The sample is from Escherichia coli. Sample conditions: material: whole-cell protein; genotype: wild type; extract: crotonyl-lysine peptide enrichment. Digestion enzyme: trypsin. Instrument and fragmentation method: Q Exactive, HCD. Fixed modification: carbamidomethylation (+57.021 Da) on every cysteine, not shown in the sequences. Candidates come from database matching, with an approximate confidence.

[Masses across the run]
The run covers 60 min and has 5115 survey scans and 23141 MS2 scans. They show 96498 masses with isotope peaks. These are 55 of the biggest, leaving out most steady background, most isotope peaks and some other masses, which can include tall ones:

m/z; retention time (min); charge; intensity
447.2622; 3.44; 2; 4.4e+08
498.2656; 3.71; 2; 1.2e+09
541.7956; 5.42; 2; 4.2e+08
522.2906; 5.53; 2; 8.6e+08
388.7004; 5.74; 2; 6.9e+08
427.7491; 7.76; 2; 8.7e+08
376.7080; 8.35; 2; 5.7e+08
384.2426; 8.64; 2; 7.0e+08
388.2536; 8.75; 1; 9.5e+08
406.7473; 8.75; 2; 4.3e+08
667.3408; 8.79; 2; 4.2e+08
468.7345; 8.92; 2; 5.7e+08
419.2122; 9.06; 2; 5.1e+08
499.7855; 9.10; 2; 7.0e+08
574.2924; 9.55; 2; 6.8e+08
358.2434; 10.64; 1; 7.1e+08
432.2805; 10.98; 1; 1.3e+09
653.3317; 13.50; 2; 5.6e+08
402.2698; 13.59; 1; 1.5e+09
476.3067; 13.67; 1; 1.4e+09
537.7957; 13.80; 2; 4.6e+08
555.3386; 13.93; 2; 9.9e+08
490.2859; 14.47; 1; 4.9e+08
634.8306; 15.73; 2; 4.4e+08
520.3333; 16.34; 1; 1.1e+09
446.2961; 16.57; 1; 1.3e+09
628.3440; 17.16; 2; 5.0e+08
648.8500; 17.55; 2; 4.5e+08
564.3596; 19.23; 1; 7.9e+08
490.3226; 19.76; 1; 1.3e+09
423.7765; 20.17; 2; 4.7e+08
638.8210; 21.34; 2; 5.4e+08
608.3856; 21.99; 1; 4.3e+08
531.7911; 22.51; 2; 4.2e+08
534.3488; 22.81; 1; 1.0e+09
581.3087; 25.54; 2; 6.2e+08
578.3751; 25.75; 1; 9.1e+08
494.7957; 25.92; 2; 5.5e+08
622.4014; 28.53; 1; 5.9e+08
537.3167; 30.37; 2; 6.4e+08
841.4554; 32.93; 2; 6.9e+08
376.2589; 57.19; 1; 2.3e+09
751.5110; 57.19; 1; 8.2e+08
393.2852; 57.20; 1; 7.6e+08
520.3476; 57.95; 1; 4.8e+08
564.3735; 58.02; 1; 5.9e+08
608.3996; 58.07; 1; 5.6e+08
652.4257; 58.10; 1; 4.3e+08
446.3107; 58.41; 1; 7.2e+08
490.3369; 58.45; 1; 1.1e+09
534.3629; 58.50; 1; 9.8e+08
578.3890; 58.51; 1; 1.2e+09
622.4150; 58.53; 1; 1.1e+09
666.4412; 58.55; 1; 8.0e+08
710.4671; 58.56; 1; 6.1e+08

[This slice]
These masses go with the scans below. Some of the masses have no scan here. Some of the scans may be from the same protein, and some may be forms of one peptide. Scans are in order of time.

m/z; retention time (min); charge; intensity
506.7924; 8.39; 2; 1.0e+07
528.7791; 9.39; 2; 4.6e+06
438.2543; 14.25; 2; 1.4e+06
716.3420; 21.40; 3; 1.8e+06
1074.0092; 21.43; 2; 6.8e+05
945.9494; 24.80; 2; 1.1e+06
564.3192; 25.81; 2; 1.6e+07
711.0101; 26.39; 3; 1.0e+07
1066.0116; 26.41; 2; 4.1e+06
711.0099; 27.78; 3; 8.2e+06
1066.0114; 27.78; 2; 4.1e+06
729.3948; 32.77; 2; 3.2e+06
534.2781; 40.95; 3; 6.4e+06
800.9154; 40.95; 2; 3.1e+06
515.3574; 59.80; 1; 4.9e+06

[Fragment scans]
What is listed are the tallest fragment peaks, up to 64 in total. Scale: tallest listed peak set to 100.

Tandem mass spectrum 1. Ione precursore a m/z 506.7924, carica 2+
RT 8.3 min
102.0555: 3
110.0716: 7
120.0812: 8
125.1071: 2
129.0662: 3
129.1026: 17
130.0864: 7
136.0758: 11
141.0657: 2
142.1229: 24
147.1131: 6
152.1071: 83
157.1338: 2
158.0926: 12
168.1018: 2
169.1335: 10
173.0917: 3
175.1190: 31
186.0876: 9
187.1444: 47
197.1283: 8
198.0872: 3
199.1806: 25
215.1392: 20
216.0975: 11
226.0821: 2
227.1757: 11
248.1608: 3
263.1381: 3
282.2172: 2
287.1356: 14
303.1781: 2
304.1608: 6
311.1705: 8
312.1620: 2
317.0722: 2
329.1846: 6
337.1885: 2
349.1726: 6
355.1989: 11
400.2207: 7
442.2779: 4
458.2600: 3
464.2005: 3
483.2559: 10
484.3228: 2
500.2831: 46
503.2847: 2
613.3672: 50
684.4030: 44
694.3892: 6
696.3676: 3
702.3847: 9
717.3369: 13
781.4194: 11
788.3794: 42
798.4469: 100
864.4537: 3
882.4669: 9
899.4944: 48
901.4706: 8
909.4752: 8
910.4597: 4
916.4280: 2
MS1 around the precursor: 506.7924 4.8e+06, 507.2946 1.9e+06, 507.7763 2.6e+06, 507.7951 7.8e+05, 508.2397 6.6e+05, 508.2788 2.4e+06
Peak annotations: y6 at 798.4469, y4 at 613.3672, y7 at 899.4944, a2 at 187.1444, y3 at 500.2831, y5 at 684.4030, y1 at 175.1190, b2 at 215.1392, y2-NH3 at 287.1356, y1-NH3 at 158.0926, int(TN) at 216.0975, y6-NH3 at 781.4194, y3-NH3 at 483.2559, y7-NH3 at 882.4669, int(NA) at 186.0876, b2-H2O at 197.1283, b3-H2O at 311.1705, b4 at 400.2207, y2 at 304.1608, b3 at 329.1846, imm(E) at 102.0555, int(TN-H2O) at 198.0872
Top hit: ITNAIK[Crotonyl]ER
ID confidence: strong, 90%
Not ruled out: nothing close
Source protein: CTP synthase (pyrG, P0A7E7)

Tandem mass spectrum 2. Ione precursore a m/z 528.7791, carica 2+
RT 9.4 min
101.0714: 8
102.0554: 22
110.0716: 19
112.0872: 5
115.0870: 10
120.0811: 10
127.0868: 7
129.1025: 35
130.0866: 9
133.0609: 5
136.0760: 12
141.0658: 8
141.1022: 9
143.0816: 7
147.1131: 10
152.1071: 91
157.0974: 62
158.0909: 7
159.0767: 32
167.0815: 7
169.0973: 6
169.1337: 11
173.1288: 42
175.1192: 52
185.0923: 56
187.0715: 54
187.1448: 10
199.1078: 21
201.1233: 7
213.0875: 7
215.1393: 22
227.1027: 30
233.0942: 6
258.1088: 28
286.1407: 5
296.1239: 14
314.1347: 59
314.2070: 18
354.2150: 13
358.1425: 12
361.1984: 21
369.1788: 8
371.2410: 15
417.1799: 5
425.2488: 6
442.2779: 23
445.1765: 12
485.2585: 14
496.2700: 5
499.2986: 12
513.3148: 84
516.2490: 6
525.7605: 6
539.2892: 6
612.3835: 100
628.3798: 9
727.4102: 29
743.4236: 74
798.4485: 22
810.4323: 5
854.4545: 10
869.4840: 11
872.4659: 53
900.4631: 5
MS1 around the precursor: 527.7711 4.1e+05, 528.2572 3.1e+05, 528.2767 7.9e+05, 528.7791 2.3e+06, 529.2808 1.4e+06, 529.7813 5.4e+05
Peak annotations: y5 at 612.3835, y4 at 513.3148, y6 at 743.4236, a2 at 157.0974, b3 at 314.1347, b2 at 185.0923, y7 at 872.4659, y1 at 175.1192, int(PE) at 227.1027, y3 at 442.2779, imm(E) at 102.0554, int(PE-CO) at 199.1078, y2 at 371.2410, b3-H2O at 296.1239, y8++ at 485.2585, y2-NH3 at 354.2150, int(PEM) at 358.1425, b4 at 445.1765, y7-H2O at 854.4545, int(AA-CO) at 115.0870, b2-H2O at 167.0815, y1-NH3 at 158.0909, int(AA) at 143.0816, y3-NH3 at 425.2488, imm(R-NH3) at 112.0872, a4 at 417.1799, a3 at 286.1407
Top hit: SPEMVAAK[Crotonyl]R
ID confidence: strong, 90%
Not ruled out: nothing close
Source protein: Small ribosomal subunit protein uS5 (rpsE, P0A7W3)

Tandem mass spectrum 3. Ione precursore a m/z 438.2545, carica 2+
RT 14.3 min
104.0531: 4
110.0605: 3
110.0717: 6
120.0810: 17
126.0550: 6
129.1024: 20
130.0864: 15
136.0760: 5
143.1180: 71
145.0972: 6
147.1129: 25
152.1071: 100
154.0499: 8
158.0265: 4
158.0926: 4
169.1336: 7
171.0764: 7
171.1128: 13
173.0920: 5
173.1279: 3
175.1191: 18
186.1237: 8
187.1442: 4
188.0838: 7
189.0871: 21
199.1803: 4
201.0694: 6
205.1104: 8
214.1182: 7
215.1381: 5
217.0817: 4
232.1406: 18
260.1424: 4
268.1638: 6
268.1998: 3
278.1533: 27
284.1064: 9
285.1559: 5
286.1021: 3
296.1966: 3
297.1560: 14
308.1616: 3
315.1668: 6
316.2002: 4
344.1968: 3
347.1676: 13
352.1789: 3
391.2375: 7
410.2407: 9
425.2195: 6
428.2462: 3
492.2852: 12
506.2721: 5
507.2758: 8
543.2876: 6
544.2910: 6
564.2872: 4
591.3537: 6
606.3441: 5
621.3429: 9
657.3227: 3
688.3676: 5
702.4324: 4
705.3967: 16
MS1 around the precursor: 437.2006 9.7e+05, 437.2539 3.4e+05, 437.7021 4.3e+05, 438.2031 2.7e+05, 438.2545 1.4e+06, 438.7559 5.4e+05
Peak annotations: a2 at 143.1180, y2 at 278.1533, y1 at 147.1129, y1-H2O at 129.1024, y6 at 705.3967, y1-NH3 at 130.0864, int(NVT-H2O) at 297.1560, b2 at 171.1128, y4 at 492.2852, y3 at 391.2375, y5 at 591.3537, int(NVT) at 315.1668, y6-NH3 at 688.3676, b3 at 285.1559, imm(M) at 104.0531, y2-H2O at 260.1424, y6-H2O++ at 344.1968
Top hit: GLNVTIMK
ID confidence: very strong, 99%
Not ruled out: nothing close
Source protein: CTP synthase (pyrG, P0A7E7)

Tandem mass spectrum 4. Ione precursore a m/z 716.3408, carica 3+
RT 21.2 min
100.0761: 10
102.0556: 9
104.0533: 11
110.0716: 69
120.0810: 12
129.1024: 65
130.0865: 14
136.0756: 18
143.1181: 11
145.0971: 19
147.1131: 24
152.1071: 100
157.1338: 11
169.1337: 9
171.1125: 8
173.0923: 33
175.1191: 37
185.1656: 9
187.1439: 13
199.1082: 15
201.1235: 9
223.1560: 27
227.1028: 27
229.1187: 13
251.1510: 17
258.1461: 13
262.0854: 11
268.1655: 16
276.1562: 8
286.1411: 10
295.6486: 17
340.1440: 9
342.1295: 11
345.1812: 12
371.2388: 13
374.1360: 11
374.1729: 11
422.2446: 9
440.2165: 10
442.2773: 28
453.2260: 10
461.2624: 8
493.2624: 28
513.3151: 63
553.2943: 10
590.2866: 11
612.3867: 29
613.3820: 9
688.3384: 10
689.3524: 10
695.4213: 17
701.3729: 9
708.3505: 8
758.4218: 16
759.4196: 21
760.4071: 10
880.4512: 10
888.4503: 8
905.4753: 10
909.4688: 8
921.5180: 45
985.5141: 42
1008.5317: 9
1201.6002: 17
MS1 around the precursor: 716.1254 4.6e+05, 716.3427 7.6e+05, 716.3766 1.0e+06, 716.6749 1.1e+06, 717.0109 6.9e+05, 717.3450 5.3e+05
Compared with scan 2, the neutral mass is about 1090.46 Da heavier. The peaks in common include scan 2's y1, y2, y3, y4 and y5.
Peak annotations: y4 at 513.3151, y8-CH4SO at 921.5180, y8 at 985.5141, y1 at 175.1191, b2 at 173.0923, y5 at 612.3867, y3 at 442.2773, y8++ at 493.2624, y6 at 759.4196, a2 at 145.0971, y6-CH4SO at 695.4213, b3-H2O at 268.1655, y2 at 371.2388, imm(M) at 104.0533, int(PEM[Oxidation]) at 374.1360, b5-H2O at 440.2165, b6-H2O at 553.2943, int(IDG) at 286.1411, imm(E) at 102.0556, y8-CH4SO++ at 461.2624
Top hit: ATIDGLENM[Oxidation]NSPEM[Oxidation]VAAK[Crotonyl]R
ID confidence: very strong, 99%
Not ruled out: nothing close
Source protein: Small ribosomal subunit protein uS5 (rpsE, P0A7W3)

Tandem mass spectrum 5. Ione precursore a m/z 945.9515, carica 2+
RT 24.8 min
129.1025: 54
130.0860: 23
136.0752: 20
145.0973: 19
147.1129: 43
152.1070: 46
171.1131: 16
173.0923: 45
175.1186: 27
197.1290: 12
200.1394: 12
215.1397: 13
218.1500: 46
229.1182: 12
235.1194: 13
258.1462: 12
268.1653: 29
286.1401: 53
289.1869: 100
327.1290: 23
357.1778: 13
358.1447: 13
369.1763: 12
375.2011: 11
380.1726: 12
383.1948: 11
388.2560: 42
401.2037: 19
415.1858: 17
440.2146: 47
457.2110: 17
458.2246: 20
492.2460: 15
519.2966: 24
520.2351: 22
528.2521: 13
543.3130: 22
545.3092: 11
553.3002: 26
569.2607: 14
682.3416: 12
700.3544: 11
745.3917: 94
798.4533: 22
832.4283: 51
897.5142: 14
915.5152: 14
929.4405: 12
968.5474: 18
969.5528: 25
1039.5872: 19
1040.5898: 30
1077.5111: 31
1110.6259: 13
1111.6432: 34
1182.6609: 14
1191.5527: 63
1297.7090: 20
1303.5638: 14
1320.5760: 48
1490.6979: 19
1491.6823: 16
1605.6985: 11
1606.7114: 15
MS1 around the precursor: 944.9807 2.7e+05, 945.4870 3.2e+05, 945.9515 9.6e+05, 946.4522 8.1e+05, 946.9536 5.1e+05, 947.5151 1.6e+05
Peak annotations: y3 at 289.1869, y7 at 745.3917, y11 at 1191.5527, y1-H2O at 129.1025, int(IDG) at 286.1401, y8 at 832.4283, b5-H2O at 440.2146, y2 at 218.1500, b2 at 173.0923, y1 at 147.1129, y4 at 388.2560, y10 at 1077.5111, b3-H2O at 268.1653, b6-H2O at 553.3002, y5 at 519.2966, y1-NH3 at 130.0860, b5 at 458.2246, a2 at 145.0973, b4 at 401.2037, y14 at 1490.6979, int(DGLE) at 415.1858, int(PEMV) at 457.2110, int(GL) at 171.1131, y12-NH3 at 1303.5638, int(LEN) at 357.1778, int(TI) at 215.1397, int(PEMVA) at 528.2521, int(PEM) at 358.1447, int(ID) at 229.1182, y9-NH3 at 929.4405, y2-H2O at 200.1394, int(TI-H2O) at 197.1290, b7-H2O at 682.3416, b7 at 700.3544, b4-H2O at 383.1948
Top hit: ATIDGLENMNSPEMVAAK
ID confidence: very strong, 99%
Not ruled out: nothing close
Source protein: Small ribosomal subunit protein uS5 (rpsE, P0A7W3)

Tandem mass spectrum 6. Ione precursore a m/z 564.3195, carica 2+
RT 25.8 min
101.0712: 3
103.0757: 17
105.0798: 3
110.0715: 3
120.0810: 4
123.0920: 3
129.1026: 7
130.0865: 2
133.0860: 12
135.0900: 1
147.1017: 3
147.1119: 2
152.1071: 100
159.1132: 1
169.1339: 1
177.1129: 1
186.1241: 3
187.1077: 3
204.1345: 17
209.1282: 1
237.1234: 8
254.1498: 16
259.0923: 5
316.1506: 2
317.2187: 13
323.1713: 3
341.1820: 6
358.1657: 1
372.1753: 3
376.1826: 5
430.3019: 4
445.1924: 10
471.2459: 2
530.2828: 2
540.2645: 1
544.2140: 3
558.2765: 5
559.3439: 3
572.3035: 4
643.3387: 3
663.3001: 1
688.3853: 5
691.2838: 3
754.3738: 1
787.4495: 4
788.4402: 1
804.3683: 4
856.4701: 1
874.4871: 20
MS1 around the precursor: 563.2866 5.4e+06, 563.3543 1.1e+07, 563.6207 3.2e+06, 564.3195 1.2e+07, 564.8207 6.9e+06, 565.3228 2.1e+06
Peak annotations: y8 at 874.4871, y2 at 204.1345, b2 at 254.1498, y3 at 317.2187, int(SVEE) at 445.1924, b2-NH3 at 237.1234, y1-H2O at 129.1026, b3 at 341.1820, y6 at 688.3853, y4 at 430.3019, y7 at 787.4495, b3-H2O at 323.1713, y2-H2O at 186.1241, y2-NH3 at 187.1077, y5 at 559.3439, int(EEI) at 372.1753, y1 at 147.1119, y1-NH3 at 130.0865, int(SVE) at 316.1506, int(VEEI) at 471.2459, y8-H2O at 856.4701
Top hit: GK[Crotonyl]SVEEILGK
ID confidence: very strong, 99%
Not ruled out: nothing close
Source protein: Small ribosomal subunit protein uS5 (rpsE, P0A7W3)

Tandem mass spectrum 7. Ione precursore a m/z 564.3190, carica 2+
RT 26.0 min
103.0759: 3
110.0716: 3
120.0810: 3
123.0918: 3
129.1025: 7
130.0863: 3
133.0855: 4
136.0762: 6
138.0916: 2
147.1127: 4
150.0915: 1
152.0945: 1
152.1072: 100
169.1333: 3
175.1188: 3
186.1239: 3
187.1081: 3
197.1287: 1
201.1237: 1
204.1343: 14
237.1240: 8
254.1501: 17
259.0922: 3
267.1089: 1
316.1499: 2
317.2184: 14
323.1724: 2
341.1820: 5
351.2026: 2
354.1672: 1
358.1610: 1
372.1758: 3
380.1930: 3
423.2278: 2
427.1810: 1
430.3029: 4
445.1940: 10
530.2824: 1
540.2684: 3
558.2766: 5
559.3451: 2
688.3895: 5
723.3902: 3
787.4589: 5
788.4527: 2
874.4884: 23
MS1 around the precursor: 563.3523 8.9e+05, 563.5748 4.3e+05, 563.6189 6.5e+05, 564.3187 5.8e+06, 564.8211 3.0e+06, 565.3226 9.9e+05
Same precursor as scan 6 and at about the same time. Shared peaks include that scan's y1, y2, y3, y4, y5, y6, y7 and y8.
Peak annotations: y8 at 874.4884, b2 at 254.1501, y3 at 317.2184, y2 at 204.1343, int(SVEE) at 445.1940, b2-NH3 at 237.1240, y1-H2O at 129.1025, b3 at 341.1820, y7 at 787.4589, y6 at 688.3895, y1 at 147.1127, y4 at 430.3029, y2-H2O at 186.1239, int(EEI) at 372.1758, y2-NH3 at 187.1081, y1-NH3 at 130.0863, b3-H2O at 323.1724, b4-NH3 at 423.2278, int(SVE) at 316.1499, y5 at 559.3451, int(VEE) at 358.1610, int(EEI-H2O) at 354.1672
Top hit: GK[Crotonyl]SVEEILGK
ID confidence: very strong, 99%
Not ruled out: nothing close
Source protein: Small ribosomal subunit protein uS5 (rpsE, P0A7W3)

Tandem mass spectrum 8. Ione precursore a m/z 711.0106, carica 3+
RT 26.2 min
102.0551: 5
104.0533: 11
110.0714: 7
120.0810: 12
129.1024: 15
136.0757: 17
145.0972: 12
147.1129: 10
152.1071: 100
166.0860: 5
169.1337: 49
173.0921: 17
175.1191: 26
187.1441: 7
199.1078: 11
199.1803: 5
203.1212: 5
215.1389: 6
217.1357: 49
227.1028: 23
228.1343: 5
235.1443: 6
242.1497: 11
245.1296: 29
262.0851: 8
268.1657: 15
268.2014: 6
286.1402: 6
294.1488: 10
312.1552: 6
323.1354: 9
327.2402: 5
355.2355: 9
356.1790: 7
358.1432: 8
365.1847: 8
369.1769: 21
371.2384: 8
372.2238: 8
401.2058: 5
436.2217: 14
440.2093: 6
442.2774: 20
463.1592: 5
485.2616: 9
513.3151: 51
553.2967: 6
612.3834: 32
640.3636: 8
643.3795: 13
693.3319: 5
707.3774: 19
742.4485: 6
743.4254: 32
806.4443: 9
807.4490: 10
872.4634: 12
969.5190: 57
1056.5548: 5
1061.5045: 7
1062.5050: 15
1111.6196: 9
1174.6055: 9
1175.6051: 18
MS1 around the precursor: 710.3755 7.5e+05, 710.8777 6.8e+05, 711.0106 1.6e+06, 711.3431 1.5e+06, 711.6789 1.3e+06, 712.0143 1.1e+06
Compared with scan 4, the neutral mass is about 15.99 Da lighter. The peaks in common include that scan's b2, y1, y2, y3, y4 and y5. Moved by the same mass, divided by the ion's charge: that scan's y6 to 743.4254, y8 to 969.5190, y8++ to 485.2616.
Peak annotations: y8 at 969.5190, y4 at 513.3151, y6 at 743.4254, y5 at 612.3834, y1 at 175.1191, y3 at 442.2774, b2 at 173.0921, b3-H2O at 268.1657, y7 at 872.4634, a2 at 145.0972, int(VAA) at 242.1497, imm(M) at 104.0533, y8++ at 485.2616, int(PEM) at 358.1432, y2 at 371.2384, int(IDG) at 286.1402, b5-H2O at 440.2093, b6-H2O at 553.2967, b4 at 401.2058, y9 at 1056.5548, int(NM[Oxidation]NS) at 463.1592, imm(E) at 102.0551
Top hit: ATIDGLENM[Oxidation]NSPEMVAAK[Crotonyl]R
ID confidence: very strong, 99%
Not ruled out: nothing close
Source protein: Small ribosomal subunit protein uS5 (rpsE, P0A7W3)

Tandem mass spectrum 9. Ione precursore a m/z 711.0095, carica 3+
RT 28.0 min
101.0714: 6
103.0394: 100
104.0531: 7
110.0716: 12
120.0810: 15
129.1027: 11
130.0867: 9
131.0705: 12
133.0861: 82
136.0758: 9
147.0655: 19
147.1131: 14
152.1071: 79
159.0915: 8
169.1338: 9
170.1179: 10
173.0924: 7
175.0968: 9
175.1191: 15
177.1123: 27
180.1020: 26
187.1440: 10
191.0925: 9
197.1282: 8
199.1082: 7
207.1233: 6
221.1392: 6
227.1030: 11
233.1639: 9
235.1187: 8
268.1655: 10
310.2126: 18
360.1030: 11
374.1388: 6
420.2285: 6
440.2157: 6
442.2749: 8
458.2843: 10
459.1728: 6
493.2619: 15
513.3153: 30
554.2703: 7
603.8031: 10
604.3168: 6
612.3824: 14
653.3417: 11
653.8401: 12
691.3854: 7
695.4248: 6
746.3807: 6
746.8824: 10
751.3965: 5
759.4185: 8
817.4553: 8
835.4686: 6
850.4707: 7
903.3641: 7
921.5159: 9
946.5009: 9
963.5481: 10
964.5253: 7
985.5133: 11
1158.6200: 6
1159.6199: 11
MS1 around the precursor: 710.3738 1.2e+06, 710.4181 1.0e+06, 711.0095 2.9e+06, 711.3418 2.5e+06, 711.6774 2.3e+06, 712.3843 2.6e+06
The same precursor as scan 8, but 2 min later. A modification may sit on another residue here, which would move the fragments between the two sites. Recurring here: scan 8's b2, y1, y3, y4 and y5.
Peak annotations: y4 at 513.3153, y8++ at 493.2619, y1 at 175.1191, y5 at 612.3824, y8 at 985.5133, b3-H2O at 268.1655, y8-CH4SO at 921.5159, y6 at 759.4185, y3 at 442.2749, imm(M) at 104.0531, b2 at 173.0924, b5-H2O at 440.2157, y6-CH4SO at 695.4248
Top hit: ATIDGLENMNSPEM[Oxidation]VAAK[Crotonyl]R
ID confidence: strong, 90%
Not ruled out: nothing close
Source protein: Small ribosomal subunit protein uS5 (rpsE, P0A7W3)

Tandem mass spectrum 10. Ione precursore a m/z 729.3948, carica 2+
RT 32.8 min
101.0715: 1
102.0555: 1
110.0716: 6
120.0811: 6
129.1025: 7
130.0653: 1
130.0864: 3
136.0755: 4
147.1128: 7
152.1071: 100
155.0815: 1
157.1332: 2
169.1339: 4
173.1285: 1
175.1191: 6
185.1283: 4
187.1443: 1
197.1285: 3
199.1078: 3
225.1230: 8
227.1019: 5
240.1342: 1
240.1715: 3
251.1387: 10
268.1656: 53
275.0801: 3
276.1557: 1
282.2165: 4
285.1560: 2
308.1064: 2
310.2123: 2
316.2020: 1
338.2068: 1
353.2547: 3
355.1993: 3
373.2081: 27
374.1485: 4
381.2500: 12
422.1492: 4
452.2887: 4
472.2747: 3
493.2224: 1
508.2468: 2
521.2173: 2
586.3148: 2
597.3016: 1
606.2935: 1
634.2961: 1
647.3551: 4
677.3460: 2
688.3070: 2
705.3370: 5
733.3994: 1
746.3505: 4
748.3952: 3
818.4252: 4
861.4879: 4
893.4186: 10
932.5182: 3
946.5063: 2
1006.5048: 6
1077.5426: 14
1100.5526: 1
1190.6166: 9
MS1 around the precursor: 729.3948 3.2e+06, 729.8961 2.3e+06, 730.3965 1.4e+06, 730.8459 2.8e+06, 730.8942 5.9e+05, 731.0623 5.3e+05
Peak annotations: b2 at 268.1656, y3 at 373.2081, y9 at 1077.5426, b3 at 381.2500, b2-NH3 at 251.1387, y7 at 893.4186, y10 at 1190.6166, y1 at 147.1128, y1-H2O at 129.1025, imm(F) at 120.0811, y8 at 1006.5048, int(PE) at 227.1019, b4 at 452.2887, int(FCN) at 422.1492, int(IA) at 185.1283, int(VP-CO) at 169.1339, y6 at 746.3505, int(CNV) at 374.1485, int(K[Crotonyl]I-CO) at 282.2165, int(VP) at 197.1285, int(PE-CO) at 199.1078, y4 at 472.2747, y1-NH3 at 130.0864, a2 at 240.1715, int(CN) at 275.0801, a3 at 353.2547, y3-H2O at 355.1993, y5 at 586.3148, int(K[Crotonyl]I) at 310.2123, int(FCNV) at 521.2173, int(IA-CO) at 157.1332, int(FC) at 308.1064, y2 at 276.1557, imm(E) at 102.0555
Top hit: AK[Crotonyl]IALFCNVPEK
ID confidence: very strong, 99%
Not ruled out: nothing close
Source protein: CTP synthase (pyrG, P0A7E7)

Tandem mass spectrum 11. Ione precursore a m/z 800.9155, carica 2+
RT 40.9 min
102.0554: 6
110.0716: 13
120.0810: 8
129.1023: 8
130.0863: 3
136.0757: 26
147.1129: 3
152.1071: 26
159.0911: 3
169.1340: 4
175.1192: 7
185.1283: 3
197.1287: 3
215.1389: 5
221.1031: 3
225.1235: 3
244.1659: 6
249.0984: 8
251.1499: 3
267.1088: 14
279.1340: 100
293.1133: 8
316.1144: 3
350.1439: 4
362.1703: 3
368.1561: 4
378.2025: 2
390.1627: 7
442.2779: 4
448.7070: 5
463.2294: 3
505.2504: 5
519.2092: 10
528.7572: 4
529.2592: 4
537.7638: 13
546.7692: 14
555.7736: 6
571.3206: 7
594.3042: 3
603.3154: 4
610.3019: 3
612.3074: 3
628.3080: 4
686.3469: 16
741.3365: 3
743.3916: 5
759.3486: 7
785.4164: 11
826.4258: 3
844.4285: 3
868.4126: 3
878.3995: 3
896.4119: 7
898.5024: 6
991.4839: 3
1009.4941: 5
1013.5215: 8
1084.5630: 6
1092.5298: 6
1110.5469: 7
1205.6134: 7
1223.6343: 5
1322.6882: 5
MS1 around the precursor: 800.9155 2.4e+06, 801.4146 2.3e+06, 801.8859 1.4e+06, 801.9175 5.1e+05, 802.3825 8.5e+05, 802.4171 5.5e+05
Peak annotations: y2 at 279.1340, imm(Y) at 136.0757, b9-H2O++ at 546.7692, b2 at 267.1088, imm(H) at 110.0716, imm(F) at 120.0810, b2-H2O at 249.0984, b10-H2O at 1205.6134, b7 at 896.4119, b6 at 759.3486, b9 at 1110.5469, b9-H2O at 1092.5298, a1 at 102.0554, b9++ at 555.7736, b10 at 1223.6343, b8 at 1009.4941, b11 at 1322.6882, int(TL) at 215.1389, b7++ at 448.7070, b8++ at 505.2504, b5 at 628.3080, int(VP-CO) at 169.1340, b10-H2O++ at 603.3154, b3-H2O at 350.1439, int(LFMH) at 529.2592, b3 at 368.1561, b4-H2O at 463.2294, b7-H2O at 878.3995, b5-H2O at 610.3019, int(VP) at 197.1287, b6-H2O at 741.3365, int(HL) at 251.1499, a7 at 868.4126, b8-H2O at 991.4839, y3 at 378.2025
Top hit: EHTLFMHLTLVPY
ID confidence: very strong, 99%
Not ruled out: nothing close
Source protein: CTP synthase (pyrG, P0A7E7)

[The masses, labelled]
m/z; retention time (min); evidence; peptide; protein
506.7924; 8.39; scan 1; ITNAIK[Crotonyl]ER; pyrG
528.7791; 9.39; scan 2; SPEMVAAK[Crotonyl]R; rpsE
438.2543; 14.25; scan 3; GLNVTIMK; pyrG
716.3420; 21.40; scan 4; ATIDGLENM[Oxidation]NSPEM[Oxidation]VAAK[Crotonyl]R; rpsE
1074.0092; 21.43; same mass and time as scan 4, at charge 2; ATIDGLENM[Oxidation]NSPEM[Oxidation]VAAK[Crotonyl]R; rpsE
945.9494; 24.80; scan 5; ATIDGLENMNSPEMVAAK; rpsE
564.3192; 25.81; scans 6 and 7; GK[Crotonyl]SVEEILGK; rpsE
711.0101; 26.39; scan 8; ATIDGLENM[Oxidation]NSPEMVAAK[Crotonyl]R; rpsE
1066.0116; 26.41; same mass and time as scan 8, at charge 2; ATIDGLENM[Oxidation]NSPEMVAAK[Crotonyl]R; rpsE
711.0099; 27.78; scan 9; ATIDGLENMNSPEM[Oxidation]VAAK[Crotonyl]R; rpsE
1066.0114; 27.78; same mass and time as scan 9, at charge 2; ATIDGLENMNSPEM[Oxidation]VAAK[Crotonyl]R; rpsE
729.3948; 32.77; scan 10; AK[Crotonyl]IALFCNVPEK; pyrG
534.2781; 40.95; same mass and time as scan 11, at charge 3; EHTLFMHLTLVPY; pyrG
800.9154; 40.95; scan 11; EHTLFMHLTLVPY; pyrG
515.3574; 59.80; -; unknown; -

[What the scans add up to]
- Scans 1, 3, 10 and 11: 4 peptides of CTP synthase (pyrG, P0A7E7). These scans cover residues 33-40, 119-126, 167-179 and 222-233 of its 545 residues.
- Scans 2, 4, 5, 6, 7, 8 and 9: 4 peptides of Small ribosomal subunit protein uS5 (rpsE, P0A7W3). These scans cover residues 139-167 of its 167 residues.